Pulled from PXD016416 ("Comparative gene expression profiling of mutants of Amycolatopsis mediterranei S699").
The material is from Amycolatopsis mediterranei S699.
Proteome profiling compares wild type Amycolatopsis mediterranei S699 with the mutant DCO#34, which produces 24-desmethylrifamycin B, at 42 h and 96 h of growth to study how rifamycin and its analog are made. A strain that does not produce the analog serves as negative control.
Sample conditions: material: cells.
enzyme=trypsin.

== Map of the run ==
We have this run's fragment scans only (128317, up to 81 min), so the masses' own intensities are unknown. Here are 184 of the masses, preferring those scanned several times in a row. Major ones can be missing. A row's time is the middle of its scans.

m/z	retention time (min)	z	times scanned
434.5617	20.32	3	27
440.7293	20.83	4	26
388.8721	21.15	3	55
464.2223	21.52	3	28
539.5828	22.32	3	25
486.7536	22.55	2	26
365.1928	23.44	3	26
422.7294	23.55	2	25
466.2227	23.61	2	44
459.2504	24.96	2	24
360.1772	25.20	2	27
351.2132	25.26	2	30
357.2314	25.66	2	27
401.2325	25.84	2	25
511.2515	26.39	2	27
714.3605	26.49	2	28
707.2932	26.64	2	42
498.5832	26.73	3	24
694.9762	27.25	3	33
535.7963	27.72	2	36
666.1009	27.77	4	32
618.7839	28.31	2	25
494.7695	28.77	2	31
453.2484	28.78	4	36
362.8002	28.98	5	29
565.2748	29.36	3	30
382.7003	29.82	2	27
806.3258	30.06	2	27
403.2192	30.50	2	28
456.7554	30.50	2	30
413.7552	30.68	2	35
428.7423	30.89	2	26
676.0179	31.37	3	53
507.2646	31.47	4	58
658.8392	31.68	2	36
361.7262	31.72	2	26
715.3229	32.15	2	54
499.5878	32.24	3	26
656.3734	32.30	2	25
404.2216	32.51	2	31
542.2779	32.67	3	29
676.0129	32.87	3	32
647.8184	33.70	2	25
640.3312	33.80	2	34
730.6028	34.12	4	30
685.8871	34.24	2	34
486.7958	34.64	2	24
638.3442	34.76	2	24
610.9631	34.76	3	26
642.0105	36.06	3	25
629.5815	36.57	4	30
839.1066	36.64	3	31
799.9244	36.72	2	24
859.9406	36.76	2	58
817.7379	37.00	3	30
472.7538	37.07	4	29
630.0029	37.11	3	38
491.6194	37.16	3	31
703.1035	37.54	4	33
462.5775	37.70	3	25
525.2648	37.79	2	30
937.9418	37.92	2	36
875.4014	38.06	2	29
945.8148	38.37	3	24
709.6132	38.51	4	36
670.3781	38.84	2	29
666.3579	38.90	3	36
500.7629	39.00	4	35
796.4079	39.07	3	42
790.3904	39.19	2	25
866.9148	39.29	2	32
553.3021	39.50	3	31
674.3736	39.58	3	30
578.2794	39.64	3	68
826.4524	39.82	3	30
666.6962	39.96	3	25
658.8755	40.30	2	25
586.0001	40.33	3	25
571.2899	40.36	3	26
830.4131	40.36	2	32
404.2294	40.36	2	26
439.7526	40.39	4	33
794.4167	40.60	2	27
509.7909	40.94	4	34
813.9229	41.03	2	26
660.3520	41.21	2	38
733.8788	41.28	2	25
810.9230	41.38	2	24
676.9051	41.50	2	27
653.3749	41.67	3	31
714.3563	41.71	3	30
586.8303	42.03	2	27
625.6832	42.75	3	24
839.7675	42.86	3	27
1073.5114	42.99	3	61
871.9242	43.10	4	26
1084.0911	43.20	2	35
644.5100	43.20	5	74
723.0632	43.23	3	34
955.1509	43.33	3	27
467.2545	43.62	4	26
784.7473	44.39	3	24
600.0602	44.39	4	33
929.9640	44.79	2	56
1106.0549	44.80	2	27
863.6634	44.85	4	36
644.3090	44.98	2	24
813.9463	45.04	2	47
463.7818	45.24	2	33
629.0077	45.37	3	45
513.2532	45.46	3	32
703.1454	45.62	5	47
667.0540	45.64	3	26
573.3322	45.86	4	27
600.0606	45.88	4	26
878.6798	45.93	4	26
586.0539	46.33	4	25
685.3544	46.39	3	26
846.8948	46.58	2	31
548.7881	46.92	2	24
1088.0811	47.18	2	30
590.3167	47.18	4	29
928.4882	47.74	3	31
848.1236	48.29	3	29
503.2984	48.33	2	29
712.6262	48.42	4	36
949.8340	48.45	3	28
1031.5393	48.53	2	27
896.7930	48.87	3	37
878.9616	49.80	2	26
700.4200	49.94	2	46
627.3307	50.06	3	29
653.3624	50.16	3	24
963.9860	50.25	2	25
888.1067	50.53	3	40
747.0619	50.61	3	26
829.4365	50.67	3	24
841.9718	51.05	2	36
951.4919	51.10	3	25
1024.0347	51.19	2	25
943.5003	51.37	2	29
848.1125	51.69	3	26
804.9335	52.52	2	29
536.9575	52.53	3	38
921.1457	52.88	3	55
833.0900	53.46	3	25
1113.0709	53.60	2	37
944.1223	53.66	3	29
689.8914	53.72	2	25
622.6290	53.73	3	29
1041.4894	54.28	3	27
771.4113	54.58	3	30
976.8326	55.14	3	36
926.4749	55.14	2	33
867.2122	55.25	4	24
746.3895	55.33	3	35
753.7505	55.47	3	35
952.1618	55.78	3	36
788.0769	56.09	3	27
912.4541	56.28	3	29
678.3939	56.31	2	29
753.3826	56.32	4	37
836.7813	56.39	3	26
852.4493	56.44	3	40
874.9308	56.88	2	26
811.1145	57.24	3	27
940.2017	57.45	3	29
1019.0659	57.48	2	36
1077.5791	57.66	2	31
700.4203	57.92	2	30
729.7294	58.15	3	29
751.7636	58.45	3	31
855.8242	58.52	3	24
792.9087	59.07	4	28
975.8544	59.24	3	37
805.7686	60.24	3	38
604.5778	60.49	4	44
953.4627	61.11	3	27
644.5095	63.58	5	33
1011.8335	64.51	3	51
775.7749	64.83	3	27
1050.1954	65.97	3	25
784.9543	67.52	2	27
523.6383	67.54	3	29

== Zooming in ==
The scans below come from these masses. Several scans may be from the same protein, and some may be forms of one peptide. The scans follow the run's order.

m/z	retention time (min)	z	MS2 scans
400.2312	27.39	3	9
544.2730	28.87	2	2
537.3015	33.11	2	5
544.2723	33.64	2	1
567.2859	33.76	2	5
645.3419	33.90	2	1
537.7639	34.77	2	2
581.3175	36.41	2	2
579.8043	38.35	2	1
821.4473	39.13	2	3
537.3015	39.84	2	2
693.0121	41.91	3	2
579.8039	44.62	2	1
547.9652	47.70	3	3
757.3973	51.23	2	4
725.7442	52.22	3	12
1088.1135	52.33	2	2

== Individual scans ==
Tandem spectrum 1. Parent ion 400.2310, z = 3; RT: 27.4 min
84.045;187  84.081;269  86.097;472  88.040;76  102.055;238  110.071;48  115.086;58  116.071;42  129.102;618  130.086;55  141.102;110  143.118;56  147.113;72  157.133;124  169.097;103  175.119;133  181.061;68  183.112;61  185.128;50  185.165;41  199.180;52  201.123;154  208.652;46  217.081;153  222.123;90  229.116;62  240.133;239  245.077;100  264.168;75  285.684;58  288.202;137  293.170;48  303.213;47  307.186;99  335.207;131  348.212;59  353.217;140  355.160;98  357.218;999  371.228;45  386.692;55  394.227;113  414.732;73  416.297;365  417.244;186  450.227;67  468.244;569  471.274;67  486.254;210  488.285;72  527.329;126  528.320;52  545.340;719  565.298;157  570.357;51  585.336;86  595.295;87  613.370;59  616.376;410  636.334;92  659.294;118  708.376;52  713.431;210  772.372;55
Ions assigned: y1 +K = 147.113, y2 +R = 303.213, y3 +L = 416.297, y3 2+ = 208.652, y4 +E = 545.340, y5 +A = 616.376, y6 +P = 713.431, y6 2+ = 357.218, y7 2+ +D = 414.732, y8 2+ +L = 471.274, b3 +EKL = 371.228, b4 +D = 486.254, y1-H2O = 129.102, y1-NH3 = 130.086, y4-H2O = 527.329, y4-H2O 2+ = 264.168, y6-H2O 2+ = 348.212, b2-H2O = 240.133, b3-H2O = 353.217, b4-H2O = 468.244, b5-H2O = 565.298, b6-H2O = 636.334, a1 = 102.055, prec-H2O 3+ = 394.227, int(PA-CO) = 141.102, int(PA) = 169.097, int(LD-CO) = 201.123, int(LD) = 229.116, imm(E-H2O) = 84.045, imm(K-NH3) = 84.081, imm(L/I) = 86.097, imm(D) = 88.040
Best match: EKLDPAELRK
ID confidence: secure
From: Membrane spanning protein (RAM_02195, A0A9R0NQV5)

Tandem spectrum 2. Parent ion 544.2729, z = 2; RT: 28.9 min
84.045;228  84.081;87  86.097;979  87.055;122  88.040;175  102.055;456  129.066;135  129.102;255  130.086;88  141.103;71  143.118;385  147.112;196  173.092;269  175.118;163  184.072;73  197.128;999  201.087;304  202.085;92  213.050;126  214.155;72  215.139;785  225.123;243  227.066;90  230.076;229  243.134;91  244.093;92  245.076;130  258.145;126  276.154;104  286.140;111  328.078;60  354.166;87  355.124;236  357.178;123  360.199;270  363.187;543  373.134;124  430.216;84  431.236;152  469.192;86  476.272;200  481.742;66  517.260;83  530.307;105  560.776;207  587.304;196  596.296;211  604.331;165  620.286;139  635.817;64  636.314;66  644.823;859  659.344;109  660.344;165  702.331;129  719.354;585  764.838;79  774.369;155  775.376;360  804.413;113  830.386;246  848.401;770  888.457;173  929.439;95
Ions assigned: y1 +R = 175.118, y3 +QG = 360.199, y4 +A = 431.236, y5 +V = 530.307, y6 +E = 659.344, y7 +D = 774.369, b2 +AE = 201.087, a2 = 173.092, imm(E-H2O) = 84.045, imm(L/I) = 86.097, imm(D) = 88.040, imm(E) = 102.055
Best match: AEIDEVAQGR
ID confidence: secure
From: Glycine dehydrogenase (decarboxylating) (gcvP, A0A9R0NTK0)

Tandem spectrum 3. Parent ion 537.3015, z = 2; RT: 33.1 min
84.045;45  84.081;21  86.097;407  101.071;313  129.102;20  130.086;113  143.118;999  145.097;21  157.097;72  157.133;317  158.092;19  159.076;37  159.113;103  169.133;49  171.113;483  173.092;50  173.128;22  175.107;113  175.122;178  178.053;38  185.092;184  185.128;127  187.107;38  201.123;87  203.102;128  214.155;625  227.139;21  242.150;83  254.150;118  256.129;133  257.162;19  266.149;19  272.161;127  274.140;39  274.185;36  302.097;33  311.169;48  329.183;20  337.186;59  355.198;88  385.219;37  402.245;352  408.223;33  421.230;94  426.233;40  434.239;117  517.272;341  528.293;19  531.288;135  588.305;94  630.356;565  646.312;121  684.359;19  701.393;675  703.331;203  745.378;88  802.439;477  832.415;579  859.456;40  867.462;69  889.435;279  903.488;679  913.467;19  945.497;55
Ions assigned: y2 +VR = 274.185, y3 +Q = 402.245, y4 +D = 517.272, y5 +L = 630.356, y6 +A = 701.393, y7 +T = 802.439, y8 +T = 903.488, b2 +AV = 171.113, b3 +T = 272.161, y1-NH3 = 158.092, y2-NH3 = 257.162, y3-NH3 = 385.219, y6-NH3 = 684.359, b3-H2O = 254.150, b4-H2O = 355.198, b5-H2O = 426.233, a2 = 143.118, prec-H2O 2+ = 528.293, int(TA-CO) = 145.097, int(AL-CO) = 157.133, int(TA) = 173.092, int(VT-CO) = 173.128, int(TT-CO) = 175.107, int(TT-H2O) = 185.092, int(AL) = 185.128, int(VT) = 201.123, int(TT) = 203.102, int(TTA-H2O) = 256.129, int(TTA) = 274.140, imm(Q-NH3) = 84.045, imm(L/I) = 86.097, imm(Q) = 101.071
Best match: AVTTALDQVR
ID confidence: secure
From: Membrane spanning protein (RAM_02195, A0A9R0NQV5)

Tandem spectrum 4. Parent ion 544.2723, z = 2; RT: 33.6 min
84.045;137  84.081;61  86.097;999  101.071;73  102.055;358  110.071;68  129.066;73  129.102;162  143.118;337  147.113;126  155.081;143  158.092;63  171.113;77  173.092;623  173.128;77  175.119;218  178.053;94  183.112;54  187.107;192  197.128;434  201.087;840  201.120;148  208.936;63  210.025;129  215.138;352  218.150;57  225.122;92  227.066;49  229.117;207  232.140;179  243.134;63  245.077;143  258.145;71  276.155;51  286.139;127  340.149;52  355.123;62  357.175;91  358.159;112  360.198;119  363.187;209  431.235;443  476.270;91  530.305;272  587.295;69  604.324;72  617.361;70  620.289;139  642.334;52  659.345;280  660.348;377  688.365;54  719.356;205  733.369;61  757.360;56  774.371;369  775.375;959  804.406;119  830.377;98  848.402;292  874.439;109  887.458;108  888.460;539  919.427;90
The same precursor as scan 2, but 5 min later. The peaks in common include that scan's b2, y1, y3, y4, y5, y6 and y7.
Ions assigned: y1 +R = 175.119, y2 +G = 232.140, y3 +Q = 360.198, y4 +A = 431.235, y5 +V = 530.305, y6 +E = 659.345, y7 +D = 774.371, y8 +I = 887.458, b2 +AE = 201.087, y1-NH3 = 158.092, a2 = 173.092, int(EID-H2O) = 340.149, int(EID) = 358.159, imm(E-H2O) = 84.045, imm(L/I) = 86.097, imm(Q) = 101.071, imm(E) = 102.055
Best match: AEIDEVAQGR
ID confidence: secure
From: Glycine dehydrogenase (decarboxylating) (gcvP, A0A9R0NTK0)

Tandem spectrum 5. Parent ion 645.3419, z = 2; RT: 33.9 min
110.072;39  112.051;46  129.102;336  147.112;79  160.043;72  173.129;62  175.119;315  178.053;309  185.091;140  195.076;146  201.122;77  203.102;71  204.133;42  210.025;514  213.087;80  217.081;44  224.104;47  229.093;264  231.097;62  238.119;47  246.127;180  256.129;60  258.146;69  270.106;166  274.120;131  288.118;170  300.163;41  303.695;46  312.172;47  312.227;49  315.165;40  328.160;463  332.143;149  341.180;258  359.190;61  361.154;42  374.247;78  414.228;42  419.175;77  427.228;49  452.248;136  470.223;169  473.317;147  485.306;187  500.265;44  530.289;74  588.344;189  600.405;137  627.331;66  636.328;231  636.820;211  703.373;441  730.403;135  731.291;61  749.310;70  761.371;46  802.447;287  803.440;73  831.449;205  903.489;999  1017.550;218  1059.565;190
Ions assigned: y1 +R = 175.119, y3 +AK = 374.247, y4 +V = 473.317, y5 +D = 588.344, y6 +D = 703.373, y7 +V = 802.447, y8 +T = 903.489, y8 2+ = 452.248, y10 +GV = 1059.565, y10 2+ = 530.289, b2 +ET = 231.097, b3 +G = 288.118, b2-H2O = 213.087, b3-H2O = 270.106, b5-H2O = 470.223, a2 = 203.102, prec-H2O 2+ = 636.328, prec-NH3 2+ = 636.820, int(VT-CO) = 173.129, int(VT) = 201.122, int(TGV) = 258.146, int(TGVT) = 359.190
Best match: ETGVTVDDVAKR
ID confidence: secure
From: Glycine dehydrogenase (decarboxylating) (gcvP, A0A9R0NTK0)

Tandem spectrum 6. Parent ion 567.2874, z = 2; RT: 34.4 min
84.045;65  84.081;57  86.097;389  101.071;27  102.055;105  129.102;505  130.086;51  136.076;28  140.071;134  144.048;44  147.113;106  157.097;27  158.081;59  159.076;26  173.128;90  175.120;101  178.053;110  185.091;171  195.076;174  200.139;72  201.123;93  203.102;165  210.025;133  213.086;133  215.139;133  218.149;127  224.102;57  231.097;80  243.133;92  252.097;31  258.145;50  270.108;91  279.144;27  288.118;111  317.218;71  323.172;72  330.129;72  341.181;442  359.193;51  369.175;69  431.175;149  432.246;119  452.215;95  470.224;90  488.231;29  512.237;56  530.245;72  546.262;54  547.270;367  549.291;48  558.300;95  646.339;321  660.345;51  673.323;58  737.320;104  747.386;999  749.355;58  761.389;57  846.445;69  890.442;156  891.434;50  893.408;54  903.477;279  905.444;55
Compared with scan 5, the neutral mass is about 156.11 Da lighter. Recurring here: that scan's b2 and b3. Moved by the same mass: that scan's y5 to 432.246 (y4 here), y6 to 547.270 (y5 here), y7 to 646.339 (y6 here), y8 to 747.386 (y7 here), y10 to 903.477 (y9 here).
Ions assigned: y1 +K = 147.113, y2 +A = 218.149, y3 +V = 317.218, y4 +D = 432.246, y5 +D = 547.270, y6 +V = 646.339, y7 +T = 747.386, y9 +GV = 903.477, b2 +ET = 231.097, b3 +G = 288.118, b5 +VT = 488.231, y1-H2O = 129.102, y1-NH3 = 130.086, y2-H2O = 200.139, y2-NH3 = 201.123, y5-NH3 = 530.245, b2-H2O = 213.086, b3-H2O = 270.108, b4-H2O = 369.175, b5-H2O = 470.224, a1 = 102.055, a2 = 203.102, int(GV) = 157.097, int(TG) = 159.076, int(TGV) = 258.145, int(VDD) = 330.129, int(TGVT) = 359.193, int(TVDD) = 431.175, imm(E-H2O) = 84.045, imm(K-NH3) = 84.081
Best match: ETGVTVDDVAK
ID confidence: secure
From: Glycine dehydrogenase (decarboxylating) (gcvP, A0A9R0NTK0)

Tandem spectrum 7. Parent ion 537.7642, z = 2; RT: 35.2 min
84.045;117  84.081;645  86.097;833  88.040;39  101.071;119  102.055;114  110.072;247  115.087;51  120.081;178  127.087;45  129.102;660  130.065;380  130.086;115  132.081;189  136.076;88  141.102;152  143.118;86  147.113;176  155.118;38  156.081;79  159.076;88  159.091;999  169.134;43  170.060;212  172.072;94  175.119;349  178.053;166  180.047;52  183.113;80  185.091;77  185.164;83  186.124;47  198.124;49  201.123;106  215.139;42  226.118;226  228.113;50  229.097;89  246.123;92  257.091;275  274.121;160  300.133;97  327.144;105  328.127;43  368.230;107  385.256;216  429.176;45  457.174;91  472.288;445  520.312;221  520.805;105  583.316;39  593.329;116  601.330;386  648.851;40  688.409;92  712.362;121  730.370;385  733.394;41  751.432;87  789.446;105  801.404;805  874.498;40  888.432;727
Ions assigned: y1 +R = 175.119, y3 +PL = 385.256, y4 +S = 472.288, y5 +E = 601.330, y6 +E = 730.370, y7 +A = 801.404, y8 +S = 888.432, b2 +WS = 274.121, y3-NH3 = 368.230, y5-H2O = 583.316, y6-H2O = 712.362, b3-H2O = 327.144, a2 = 246.123, int(SA) = 159.076, int(SP) = 185.091, imm(E-H2O) = 84.045, imm(L/I) = 86.097, imm(E) = 102.055, imm(W) = 159.091
Best match: WSAEESPLR
ID confidence: secure
From: Glycine dehydrogenase (decarboxylating) (gcvP, A0A9R0NTK0)

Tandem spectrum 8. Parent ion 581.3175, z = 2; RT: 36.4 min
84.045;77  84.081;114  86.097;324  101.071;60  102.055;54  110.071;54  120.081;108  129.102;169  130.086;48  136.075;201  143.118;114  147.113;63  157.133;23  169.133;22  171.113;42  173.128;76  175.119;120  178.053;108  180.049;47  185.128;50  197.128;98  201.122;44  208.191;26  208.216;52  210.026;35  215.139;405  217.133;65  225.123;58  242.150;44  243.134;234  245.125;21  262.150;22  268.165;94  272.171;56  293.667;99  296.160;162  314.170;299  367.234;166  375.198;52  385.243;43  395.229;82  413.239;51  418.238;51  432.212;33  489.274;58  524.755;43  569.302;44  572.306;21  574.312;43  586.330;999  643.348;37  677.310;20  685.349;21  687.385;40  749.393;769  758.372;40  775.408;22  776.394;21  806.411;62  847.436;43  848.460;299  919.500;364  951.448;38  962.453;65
Ions assigned: y1 +R = 175.119, y2 +S = 262.150, y4 +GV = 418.238, y5 +A = 489.274, y6 +P = 586.330, y6 2+ = 293.667, y7 +Y = 749.393, y7 2+ = 375.198, y8 +V = 848.460, y9 +A = 919.500, b2 +EL = 243.134, b3 +A = 314.170, b4 +V = 413.239, y2-NH3 = 245.125, y6-NH3 = 569.302, b2-H2O = 225.123, b3-H2O = 296.160, b4-H2O = 395.229, a1 = 102.055, a2 = 215.139, a4 = 385.243, prec-H2O 2+ = 572.306, int(AV-CO) = 143.118, int(LA-CO) = 157.133, int(AV) = 171.113, int(LA) = 185.128, imm(E-H2O) = 84.045, imm(L/I) = 86.097, imm(Y) = 136.075
Best match: ELAVYPAGVSR
ID confidence: secure
From: Glycine dehydrogenase (decarboxylating) (gcvP, A0A9R0NTK0)

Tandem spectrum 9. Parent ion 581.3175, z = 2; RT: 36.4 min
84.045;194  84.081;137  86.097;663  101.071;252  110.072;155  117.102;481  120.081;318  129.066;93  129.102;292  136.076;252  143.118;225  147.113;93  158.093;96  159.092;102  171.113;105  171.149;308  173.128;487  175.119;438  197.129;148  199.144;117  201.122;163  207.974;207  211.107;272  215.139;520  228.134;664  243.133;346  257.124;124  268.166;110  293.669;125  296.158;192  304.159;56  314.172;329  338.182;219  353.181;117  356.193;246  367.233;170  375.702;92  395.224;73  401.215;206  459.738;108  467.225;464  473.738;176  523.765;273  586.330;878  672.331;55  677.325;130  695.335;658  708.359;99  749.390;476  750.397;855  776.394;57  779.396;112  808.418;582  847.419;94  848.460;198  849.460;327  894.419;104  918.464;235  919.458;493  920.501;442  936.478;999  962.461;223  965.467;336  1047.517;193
The same precursor as scan 8 and at about the same time. The peaks in common include scan 8's b2, b3, y1, y6, y6 2+, y7 and y8.
Ions assigned: y1 +R = 175.119, y6 = 586.330, y6 2+ = 293.669, y7 +Y = 749.390, y8 +V = 848.460, b2 +EL = 243.133, b3 +A = 314.172, y1-NH3 = 158.093, y4-NH3 = 401.215, b3-H2O = 296.158, b4-H2O = 395.224, a2 = 215.139, int(AGV) = 228.134, imm(E-H2O) = 84.045, imm(L/I) = 86.097, imm(Y) = 136.076
Best match: ELAVYPAGVSR
ID confidence: secure
From: Glycine dehydrogenase (decarboxylating) (gcvP, A0A9R0NTK0)

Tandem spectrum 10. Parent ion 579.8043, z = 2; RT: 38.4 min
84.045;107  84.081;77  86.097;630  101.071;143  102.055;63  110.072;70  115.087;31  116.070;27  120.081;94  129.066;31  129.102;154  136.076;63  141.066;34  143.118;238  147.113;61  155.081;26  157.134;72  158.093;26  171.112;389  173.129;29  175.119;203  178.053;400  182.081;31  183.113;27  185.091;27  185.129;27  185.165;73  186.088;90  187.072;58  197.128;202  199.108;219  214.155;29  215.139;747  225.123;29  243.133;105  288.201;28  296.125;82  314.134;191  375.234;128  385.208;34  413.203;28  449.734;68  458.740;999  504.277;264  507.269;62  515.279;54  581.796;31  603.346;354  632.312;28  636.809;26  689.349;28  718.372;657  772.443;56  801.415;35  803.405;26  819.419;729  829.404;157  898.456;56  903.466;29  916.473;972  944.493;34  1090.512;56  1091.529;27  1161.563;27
Ions assigned: y1 +R = 175.119, y2 +L = 288.201, y3 +S = 375.234, y4 +E = 504.277, y5 +V = 603.346, y6 +D = 718.372, y7 +T = 819.419, y8 +P = 916.473, y8 2+ = 458.740, y9 2+ +L = 515.279, b2 +EL = 243.133, y1-NH3 = 158.093, y7-H2O = 801.415, y8-H2O = 898.456, y8-H2O 2+ = 449.734, b2-H2O = 225.123, a1 = 102.055, a2 = 215.139, int(PT-CO) = 171.112, int(PT) = 199.108, int(PTD-H2O) = 296.125, int(PTD) = 314.134, int(PTDV) = 413.203, imm(E-H2O) = 84.045, imm(L/I) = 86.097
Best match: ELPTDVESLR
ID confidence: secure
From: Membrane spanning protein (RAM_02195, A0A9R0NQV5)

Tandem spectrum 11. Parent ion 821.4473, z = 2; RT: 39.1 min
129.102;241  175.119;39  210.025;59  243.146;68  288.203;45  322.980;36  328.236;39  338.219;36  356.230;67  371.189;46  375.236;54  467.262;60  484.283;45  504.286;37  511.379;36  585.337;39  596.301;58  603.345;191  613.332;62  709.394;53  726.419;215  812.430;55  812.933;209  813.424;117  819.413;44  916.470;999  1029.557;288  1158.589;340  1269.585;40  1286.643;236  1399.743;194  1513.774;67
Compared with scan 10, the neutral mass is about 483.29 Da heavier. Shared peaks include that scan's y1, y2, y3, y4, y5, y7 and y8. Shifted by that mass: scan 10's b2 to 726.419 (b6 here).
Ions assigned: y1 +R = 175.119, y2 +L = 288.203, y3 +S = 375.236, y4 +E = 504.286, y5 +V = 603.345, y7 +TD = 819.413, y8 +P = 916.470, y9 +L = 1029.557, y10 +E = 1158.589, y11 +Q = 1286.643, y12 +L = 1399.743, y13 +N = 1513.774, b2 +KN = 243.146, b3 +L = 356.230, b4 +Q = 484.283, b5 +E = 613.332, b6 +L = 726.419, y5-H2O = 585.337, b3-H2O = 338.219, b4-NH3 = 467.262, b5-NH3 = 596.301, b6-NH3 = 709.394, a3 = 328.236, prec-H2O 2+ = 812.430, prec-NH3 2+ = 812.933
Best match: KNLQELPTDVESLR
ID confidence: secure
From: Membrane spanning protein (RAM_02195, A0A9R0NQV5)

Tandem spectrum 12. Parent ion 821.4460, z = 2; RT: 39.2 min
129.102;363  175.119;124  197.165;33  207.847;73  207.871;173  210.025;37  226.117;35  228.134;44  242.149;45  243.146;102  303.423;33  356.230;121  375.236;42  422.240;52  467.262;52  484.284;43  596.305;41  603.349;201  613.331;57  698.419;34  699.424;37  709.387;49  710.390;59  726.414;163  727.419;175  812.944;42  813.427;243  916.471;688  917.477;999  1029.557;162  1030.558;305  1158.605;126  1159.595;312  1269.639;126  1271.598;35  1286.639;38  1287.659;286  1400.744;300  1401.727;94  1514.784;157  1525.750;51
The same precursor as scan 11 and at about the same time. The peaks in common include that scan's b6, y1, y3, y5, y8, y9, y10 and y11.
Ions assigned: y1 +R = 175.119, y3 +SL = 375.236, y5 +VE = 603.349, y8 +PTD = 916.471, y9 +L = 1029.557, y10 +E = 1158.605, y11 +Q = 1286.639, b2 +KN = 243.146, b3 +L = 356.230, b4 +Q = 484.284, b5 +E = 613.331, b6 +L = 726.414, y11-NH3 = 1269.639, b2-NH3 = 226.117, b4-NH3 = 467.262, b5-NH3 = 596.305, b6-NH3 = 709.387, a6 = 698.419, prec-NH3 2+ = 812.944
Best match: KNLQELPTDVESLR
ID confidence: secure
From: Membrane spanning protein (RAM_02195, A0A9R0NQV5)

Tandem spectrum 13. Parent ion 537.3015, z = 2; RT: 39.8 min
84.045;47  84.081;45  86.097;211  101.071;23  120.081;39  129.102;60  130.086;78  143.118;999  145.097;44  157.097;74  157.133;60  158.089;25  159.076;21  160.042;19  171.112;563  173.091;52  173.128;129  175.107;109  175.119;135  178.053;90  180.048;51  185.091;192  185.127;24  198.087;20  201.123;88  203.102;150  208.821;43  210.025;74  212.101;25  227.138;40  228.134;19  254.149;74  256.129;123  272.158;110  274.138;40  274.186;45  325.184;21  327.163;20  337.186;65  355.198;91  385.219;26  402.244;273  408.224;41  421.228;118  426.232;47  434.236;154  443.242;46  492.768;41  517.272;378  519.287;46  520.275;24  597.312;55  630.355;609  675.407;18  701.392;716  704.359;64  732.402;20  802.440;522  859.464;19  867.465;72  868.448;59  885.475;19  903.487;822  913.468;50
The same precursor as scan 3, but 7 min later. The peaks in common include scan 3's b3, y2, y3, y4, y5, y6, y7 and y8.
Ions assigned: y1 +R = 175.119, y2 +V = 274.186, y3 +Q = 402.244, y4 +D = 517.272, y5 +L = 630.355, y6 +A = 701.392, y7 +T = 802.440, y8 +T = 903.487, b2 +AV = 171.112, b3 +T = 272.158, y1-NH3 = 158.089, y3-NH3 = 385.219, y8-H2O = 885.475, y8-H2O 2+ = 443.242, b3-H2O = 254.149, b4-H2O = 355.198, b5-H2O = 426.232, a2 = 143.118, int(TA-CO) = 145.097, int(AL-CO) = 157.133, int(TA) = 173.091, int(VT-CO) = 173.128, int(TT-CO) = 175.107, int(TT-H2O) = 185.091, int(AL) = 185.127, int(VT) = 201.123, int(TT) = 203.102, int(QV) = 228.134, int(TTA-H2O) = 256.129, int(TTA) = 274.138, imm(Q-NH3) = 84.045, imm(L/I) = 86.097, imm(Q) = 101.071
Best match: AVTTALDQVR
ID confidence: secure
From: Membrane spanning protein (RAM_02195, A0A9R0NQV5)

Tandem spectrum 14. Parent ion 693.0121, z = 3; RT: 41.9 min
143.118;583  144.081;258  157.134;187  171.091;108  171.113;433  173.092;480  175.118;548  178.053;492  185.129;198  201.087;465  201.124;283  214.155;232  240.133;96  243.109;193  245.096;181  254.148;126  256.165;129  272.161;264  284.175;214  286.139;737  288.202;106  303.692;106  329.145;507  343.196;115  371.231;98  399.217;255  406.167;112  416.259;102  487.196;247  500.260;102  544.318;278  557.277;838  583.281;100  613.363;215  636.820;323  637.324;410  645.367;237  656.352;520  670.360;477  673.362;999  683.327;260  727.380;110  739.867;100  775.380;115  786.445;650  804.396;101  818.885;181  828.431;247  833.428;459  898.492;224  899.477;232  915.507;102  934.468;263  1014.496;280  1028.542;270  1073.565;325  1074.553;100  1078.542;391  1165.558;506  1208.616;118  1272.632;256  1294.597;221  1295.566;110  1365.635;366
Ions assigned: no ion series assigned
Best match: unknown
Some peaks fit a peptide that may have been co-isolated: AEQLSALAESGSTYLGTSHR (3+), giving y1 = 175.118, b2 = 201.087, b3 = 329.145, y4 = 500.260, y5 = 557.277, y6 = 670.360, y7 = 833.428, y8 = 934.468, y11 = 1165.558, y12 = 1294.597, y13 = 1365.635

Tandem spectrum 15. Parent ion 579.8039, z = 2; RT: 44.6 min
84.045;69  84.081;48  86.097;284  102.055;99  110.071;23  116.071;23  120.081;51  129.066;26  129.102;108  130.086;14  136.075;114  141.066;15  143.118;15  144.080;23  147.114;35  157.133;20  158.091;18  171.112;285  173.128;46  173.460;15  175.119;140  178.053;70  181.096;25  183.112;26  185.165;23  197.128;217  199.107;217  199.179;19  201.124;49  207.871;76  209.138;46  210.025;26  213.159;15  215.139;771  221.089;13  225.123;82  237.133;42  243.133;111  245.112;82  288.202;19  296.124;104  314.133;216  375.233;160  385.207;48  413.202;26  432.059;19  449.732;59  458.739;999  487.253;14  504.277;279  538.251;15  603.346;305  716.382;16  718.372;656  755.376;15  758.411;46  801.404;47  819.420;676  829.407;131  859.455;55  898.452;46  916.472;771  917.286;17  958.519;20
The same precursor as scan 10, but 6 min later. The peaks in common include scan 10's y2, y3, y4, y5, y6, y7, y8 and y8 2+.
Ions assigned: y1 +R = 175.119, y2 +L = 288.202, y3 +S = 375.233, y4 +E = 504.277, y5 +V = 603.346, y6 +D = 718.372, y7 +T = 819.420, y8 +P = 916.472, y8 2+ = 458.739, b2 +EL = 243.133, y1-NH3 = 158.091, y4-NH3 = 487.253, y7-H2O = 801.404, y8-H2O 2+ = 449.732, b2-H2O = 225.123, b5-H2O = 538.251, a1 = 102.055, a2 = 215.139, int(PT-CO) = 171.112, int(SL-CO) = 173.128, int(PT-H2O) = 181.096, int(SL-H2O) = 183.112, int(PT) = 199.107, int(SL) = 201.124, int(PTD-H2O) = 296.124, int(PTD) = 314.133, int(PTDV) = 413.202, imm(E-H2O) = 84.045, imm(L/I) = 86.097
Best match: ELPTDVESLR
ID confidence: secure
From: Membrane spanning protein (RAM_02195, A0A9R0NQV5)

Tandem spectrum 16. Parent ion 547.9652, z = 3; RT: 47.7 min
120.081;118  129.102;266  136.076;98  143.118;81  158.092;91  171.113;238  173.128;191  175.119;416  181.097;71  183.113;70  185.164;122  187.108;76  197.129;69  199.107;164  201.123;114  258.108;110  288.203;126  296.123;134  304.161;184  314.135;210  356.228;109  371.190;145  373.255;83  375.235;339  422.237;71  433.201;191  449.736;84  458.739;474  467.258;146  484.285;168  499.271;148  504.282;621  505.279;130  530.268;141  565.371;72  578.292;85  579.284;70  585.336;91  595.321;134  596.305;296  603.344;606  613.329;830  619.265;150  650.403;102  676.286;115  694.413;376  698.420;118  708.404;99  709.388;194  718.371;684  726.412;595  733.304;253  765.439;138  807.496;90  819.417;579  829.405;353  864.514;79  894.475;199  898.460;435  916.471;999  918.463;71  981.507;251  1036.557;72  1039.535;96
The same neutral mass as scan 12, in a different charge state, but 9 min later. Recurring here: scan 12's b3, b4, b5, b6, y1, y3, y5 and y8.
Ions assigned: y1 +R = 175.119, y2 +L = 288.203, y3 +S = 375.235, y5 +VE = 603.344, y6 +D = 718.371, y7 +T = 819.417, y8 +P = 916.471, y8 2+ = 458.739, b3 +KNL = 356.228, b4 +Q = 484.285, b5 +E = 613.329, b6 +L = 726.412, b9 +PTD = 1039.535, y1-NH3 = 158.092, y5-H2O = 585.336, y8-H2O = 898.460, y8-H2O 2+ = 449.736, b4-NH3 = 467.258, b5-H2O = 595.321, b5-NH3 = 596.305, b6-H2O = 708.404, b6-NH3 = 709.388, a6 = 698.420, int(PT-CO) = 171.113, int(SL-CO) = 173.128, int(PT-H2O) = 181.097, int(SL-H2O) = 183.113, int(PT) = 199.107, int(SL) = 201.123, int(QE) = 258.108, int(PTD-H2O) = 296.123, int(PTD) = 314.135, int(LQE) = 371.190
Best match: KNLQELPTDVESLR
ID confidence: secure
From: Membrane spanning protein (RAM_02195, A0A9R0NQV5)

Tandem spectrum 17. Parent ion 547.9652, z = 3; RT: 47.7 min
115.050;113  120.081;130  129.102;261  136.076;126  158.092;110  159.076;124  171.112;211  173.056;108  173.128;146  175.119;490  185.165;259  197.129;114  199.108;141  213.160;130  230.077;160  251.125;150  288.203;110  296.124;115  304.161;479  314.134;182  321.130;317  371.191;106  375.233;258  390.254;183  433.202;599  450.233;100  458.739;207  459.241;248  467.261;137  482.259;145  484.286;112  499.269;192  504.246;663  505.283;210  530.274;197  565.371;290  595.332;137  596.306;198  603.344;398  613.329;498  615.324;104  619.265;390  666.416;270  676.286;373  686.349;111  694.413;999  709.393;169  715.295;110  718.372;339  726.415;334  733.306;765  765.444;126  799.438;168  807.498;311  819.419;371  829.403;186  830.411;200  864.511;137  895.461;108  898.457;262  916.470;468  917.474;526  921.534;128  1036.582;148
Same precursor as scan 16 and at about the same time. Shared peaks include scan 16's y1, y2, y3, y5, y6, y7, y8 and y8 2+.
Ions assigned: y1 +R = 175.119, y2 +L = 288.203, y3 +S = 375.233, y5 +VE = 603.344, y6 +D = 718.372, y7 +T = 819.419, y8 +P = 916.470, y8 2+ = 458.739, b4 = 484.286, b5 +E = 613.329, b6 +L = 726.415, y1-NH3 = 158.092, y8-H2O = 898.457, b4-NH3 = 467.261, b5-NH3 = 596.306, int(PTD-H2O) = 296.124, int(PTD) = 314.134, int(LQE) = 371.191, y8 iso1 = 917.474
Best match: KNLQELPTDVESLR
ID confidence: secure
From: Membrane spanning protein (RAM_02195, A0A9R0NQV5)

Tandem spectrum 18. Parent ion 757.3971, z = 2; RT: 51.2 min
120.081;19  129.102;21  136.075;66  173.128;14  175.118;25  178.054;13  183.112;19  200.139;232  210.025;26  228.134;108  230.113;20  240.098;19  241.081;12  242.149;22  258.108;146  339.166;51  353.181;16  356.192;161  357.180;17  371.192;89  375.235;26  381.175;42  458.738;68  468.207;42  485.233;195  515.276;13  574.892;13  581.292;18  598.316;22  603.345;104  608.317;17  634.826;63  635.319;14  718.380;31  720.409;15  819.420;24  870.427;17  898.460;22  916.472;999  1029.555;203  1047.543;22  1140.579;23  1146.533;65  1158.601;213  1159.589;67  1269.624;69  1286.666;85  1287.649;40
Compared with scan 16, the neutral mass is about 128.09 Da lighter. Shared peaks include that scan's y1, y3, y5, y6, y7, y8 and y8 2+. Shifted by that mass: scan 16's b3 to 228.134 (b2 here), b4 to 356.192 (b3 here), b5 to 485.233 (b4 here), b6 to 598.316 (b5 here).
Ions assigned: y1 +R = 175.118, y3 +SL = 375.235, y5 +VE = 603.345, y6 +D = 718.380, y7 +T = 819.420, y8 +P = 916.472, y8 2+ = 458.738, y9 +L = 1029.555, y9 2+ = 515.276, y10 +E = 1158.601, y11 +Q = 1286.666, b2 +NL = 228.134, b3 +Q = 356.192, b4 +E = 485.233, b5 +L = 598.316, y8-H2O = 898.460, y10-H2O = 1140.579, y11-NH3 = 1269.624, y11-H2O 2+ = 634.826, y11-NH3 2+ = 635.319, b3-NH3 = 339.166, b4-NH3 = 468.207, b5-NH3 = 581.292, a2 = 200.139, int(QE-CO) = 230.113, int(QE-H2O) = 240.098, int(LQ) = 242.149, int(QE) = 258.108, int(LQE-H2O) = 353.181, int(LQE) = 371.192
Best match: NLQELPTDVESLR
ID confidence: secure
From: Membrane spanning protein (RAM_02195, A0A9R0NQV5)

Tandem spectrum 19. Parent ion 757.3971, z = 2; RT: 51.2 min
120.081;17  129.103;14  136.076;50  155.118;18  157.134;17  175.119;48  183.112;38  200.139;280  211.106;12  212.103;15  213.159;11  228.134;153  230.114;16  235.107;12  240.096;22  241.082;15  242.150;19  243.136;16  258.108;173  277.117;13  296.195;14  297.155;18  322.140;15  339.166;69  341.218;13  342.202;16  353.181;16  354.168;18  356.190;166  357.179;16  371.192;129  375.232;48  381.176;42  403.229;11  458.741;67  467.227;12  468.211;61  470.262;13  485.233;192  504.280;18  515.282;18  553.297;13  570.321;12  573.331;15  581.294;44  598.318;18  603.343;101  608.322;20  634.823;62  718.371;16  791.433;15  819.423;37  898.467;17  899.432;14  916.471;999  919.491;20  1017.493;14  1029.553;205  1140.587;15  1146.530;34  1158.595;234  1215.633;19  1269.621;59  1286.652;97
The same precursor as scan 18 and at about the same time. Shared peaks include scan 18's y6, y7, y8, y8 2+, y9, y9 2+, y10 and y11.
Ions assigned: y1 +R = 175.119, y3 +SL = 375.232, y4 +E = 504.280, y5 +V = 603.343, y6 +D = 718.371, y7 +T = 819.423, y8 +P = 916.471, y8 2+ = 458.741, y9 +L = 1029.553, y9 2+ = 515.282, y10 +E = 1158.595, y11 +Q = 1286.652, b2 +NL = 228.134, b3 +Q = 356.190, b4 +E = 485.233, b5 +L = 598.318, y8-H2O = 898.467, y8-NH3 = 899.432, y10-H2O = 1140.587, y11-NH3 = 1269.621, y11-H2O 2+ = 634.823, b2-NH3 = 211.106, b3-NH3 = 339.166, b4-H2O = 467.227, b4-NH3 = 468.211, b5-NH3 = 581.294, a2 = 200.139, a5 = 570.321, int(QE-CO) = 230.114, int(QE-H2O) = 240.096, int(LQ) = 242.150, int(EL) = 243.136, int(QE) = 258.108, int(LQE-H2O) = 353.181, int(LQE) = 371.192
Best match: NLQELPTDVESLR
ID confidence: secure
From: Membrane spanning protein (RAM_02195, A0A9R0NQV5)

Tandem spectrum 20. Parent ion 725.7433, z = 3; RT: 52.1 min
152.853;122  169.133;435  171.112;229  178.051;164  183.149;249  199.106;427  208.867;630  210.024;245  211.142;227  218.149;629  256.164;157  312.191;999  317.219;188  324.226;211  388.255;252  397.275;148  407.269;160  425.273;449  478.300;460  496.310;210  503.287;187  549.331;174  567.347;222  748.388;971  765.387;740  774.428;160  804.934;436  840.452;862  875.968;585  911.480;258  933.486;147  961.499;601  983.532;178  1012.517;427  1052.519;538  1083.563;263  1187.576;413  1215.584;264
Ions assigned: y2 +AK = 218.149, y3 +V = 317.219, y4 +A = 388.255, y5 +D = 503.287, y8 +AVT = 774.428, y9 +H = 911.480, y11 +AT = 1083.563, y16 2+ = 748.388, y17 2+ +L = 804.934, y18 2+ +A = 840.452, y19 2+ +A = 875.968, b2 +TP = 199.106, b3 +L = 312.191, b4 +L = 425.273, b5 +A = 496.310, b6 +A = 567.347, b4-H2O = 407.269, b5-H2O = 478.300, b6-H2O = 549.331, a2 = 171.112, int(PL-CO) = 183.149, int(PL) = 211.142, int(LAA) = 256.164, int(PLL) = 324.226
Best match: TPLLAALGAGNLATHAVTDAVAK
ID confidence: secure
From: Membrane spanning protein (RAM_02195, A0A9R0NQV5)
Apparently also in the isolation window: FYFRPGNLGYPVFDTAVGR (3+), giving y7 = 765.387, y9 = 961.499, b9 = 1052.519, b10 = 1215.584

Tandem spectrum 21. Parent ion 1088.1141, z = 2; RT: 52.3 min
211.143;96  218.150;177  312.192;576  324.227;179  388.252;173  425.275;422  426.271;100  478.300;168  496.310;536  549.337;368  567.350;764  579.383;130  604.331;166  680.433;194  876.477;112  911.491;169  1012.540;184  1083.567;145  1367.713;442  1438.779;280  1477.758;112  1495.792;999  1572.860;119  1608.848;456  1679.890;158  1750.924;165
The same neutral mass as scan 20, in a different charge state and at about the same time. Shared peaks include scan 20's b3, b4, b5, b6, y2, y4, y9 and y11.
Ions assigned: y2 +AK = 218.150, y4 +AV = 388.252, y6 +TD = 604.331, y9 +HAV = 911.491, y10 +T = 1012.540, y11 +A = 1083.567, y14 +GNL = 1367.713, y15 +A = 1438.779, y16 +G = 1495.792, y17 +L = 1608.848, y18 +A = 1679.890, y19 +A = 1750.924, b3 +TPL = 312.192, b4 +L = 425.275, b5 +A = 496.310, b6 +A = 567.350, b7 +L = 680.433, y16-H2O = 1477.758, b5-H2O = 478.300, b6-H2O = 549.337, int(PL) = 211.143, int(PLL) = 324.227, int(PLLAAL) = 579.383
Best match: TPLLAALGAGNLATHAVTDAVAK
ID confidence: secure
From: Membrane spanning protein (RAM_02195, A0A9R0NQV5)

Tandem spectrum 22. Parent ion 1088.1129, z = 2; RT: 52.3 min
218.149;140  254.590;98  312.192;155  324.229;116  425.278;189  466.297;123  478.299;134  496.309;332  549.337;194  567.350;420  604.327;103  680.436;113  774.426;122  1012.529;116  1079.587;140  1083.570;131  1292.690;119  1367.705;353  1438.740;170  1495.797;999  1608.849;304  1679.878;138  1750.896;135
The same precursor as scan 21 and at about the same time. Recurring here: scan 21's y2, y6, y10, y11, y14, y16, y17 and y18.
Ions assigned: y2 +AK = 218.149, y6 = 604.327, y8 +AV = 774.426, y10 +TH = 1012.529, y11 +A = 1083.570, y14 +GNL = 1367.705, y15 +A = 1438.740, y16 +G = 1495.797, y17 +L = 1608.849, y18 +A = 1679.878, b3 +TPL = 312.192, b4 +L = 425.278, b5 +A = 496.309, b6 +A = 567.350, b7 +L = 680.436, y13-H2O = 1292.690, b5-H2O = 478.299, b6-H2O = 549.337, prec-NH3 2+ = 1079.587, int(PLL) = 324.229, int(PLLAA) = 466.297
Best match: TPLLAALGAGNLATHAVTDAVAK
ID confidence: secure
From: Membrane spanning protein (RAM_02195, A0A9R0NQV5)

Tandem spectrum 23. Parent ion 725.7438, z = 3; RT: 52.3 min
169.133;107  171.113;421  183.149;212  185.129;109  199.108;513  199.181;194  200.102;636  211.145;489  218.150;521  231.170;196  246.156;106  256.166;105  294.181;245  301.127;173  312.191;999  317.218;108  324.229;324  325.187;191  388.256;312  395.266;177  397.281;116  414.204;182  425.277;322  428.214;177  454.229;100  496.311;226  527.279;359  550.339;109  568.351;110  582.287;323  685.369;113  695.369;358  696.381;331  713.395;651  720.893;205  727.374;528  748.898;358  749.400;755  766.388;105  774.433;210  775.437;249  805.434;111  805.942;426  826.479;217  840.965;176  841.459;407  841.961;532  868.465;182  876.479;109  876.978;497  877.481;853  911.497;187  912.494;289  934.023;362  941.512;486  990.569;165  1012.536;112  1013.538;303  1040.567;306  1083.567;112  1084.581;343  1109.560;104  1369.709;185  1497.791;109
The same precursor as scan 20 and at about the same time. Recurring here: scan 20's b4, b5, y2, y3, y4, y8, y9 and y11.
Ions assigned: y2 +AK = 218.150, y3 +V = 317.218, y4 +A = 388.256, y8 = 774.433, y9 +H = 911.497, y10 +T = 1012.536, y11 +A = 1083.567, b2 +TP = 199.108, b3 +L = 312.191, b4 +L = 425.277, b5 +A = 496.311, b3-H2O = 294.181, a2 = 171.113, a4 = 397.281, int(LAA) = 256.166, int(PLL) = 324.229, int(PLLA) = 395.266
Best match: TPLLAALGAGNLATHAVTDAVAK
ID confidence: secure
From: Membrane spanning protein (RAM_02195, A0A9R0NQV5)

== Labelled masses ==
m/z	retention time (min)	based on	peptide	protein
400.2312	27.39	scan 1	EKLDPAELRK	Membrane spanning protein (A0A9R0NQV5)
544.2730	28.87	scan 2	AEIDEVAQGR	gcvP
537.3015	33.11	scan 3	AVTTALDQVR	Membrane spanning protein (A0A9R0NQV5)
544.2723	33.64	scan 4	AEIDEVAQGR	gcvP
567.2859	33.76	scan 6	ETGVTVDDVAK	gcvP
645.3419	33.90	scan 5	ETGVTVDDVAKR	gcvP
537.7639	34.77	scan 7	WSAEESPLR	gcvP
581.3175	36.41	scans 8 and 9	ELAVYPAGVSR	gcvP
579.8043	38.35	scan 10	ELPTDVESLR	Membrane spanning protein (A0A9R0NQV5)
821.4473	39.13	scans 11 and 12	KNLQELPTDVESLR	Membrane spanning protein (A0A9R0NQV5)
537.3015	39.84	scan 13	AVTTALDQVR	Membrane spanning protein (A0A9R0NQV5)
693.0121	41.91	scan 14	unknown	-
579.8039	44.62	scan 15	ELPTDVESLR	Membrane spanning protein (A0A9R0NQV5)
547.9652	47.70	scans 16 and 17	KNLQELPTDVESLR	Membrane spanning protein (A0A9R0NQV5)
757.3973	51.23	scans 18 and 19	NLQELPTDVESLR	Membrane spanning protein (A0A9R0NQV5)
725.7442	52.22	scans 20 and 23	TPLLAALGAGNLATHAVTDAVAK	Membrane spanning protein (A0A9R0NQV5)
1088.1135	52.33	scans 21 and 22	TPLLAALGAGNLATHAVTDAVAK	Membrane spanning protein (A0A9R0NQV5)

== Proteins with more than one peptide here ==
- Scans 1, 3, 10, 11, 12, 13, 15, 16, 17, 18, 19, 20, 21, 22 and 23: 6 peptides of Membrane spanning protein (RAM_02195, A0A9R0NQV5). These scans cover residues 12-44 and 58-81 of its 229 residues.
- Scans 2, 4, 5, 6, 7, 8 and 9: 5 peptides of Glycine dehydrogenase (decarboxylating) (gcvP, A0A9R0NTK0). These scans cover residues 794-805, 849-867 and 887-897 of its 929 residues.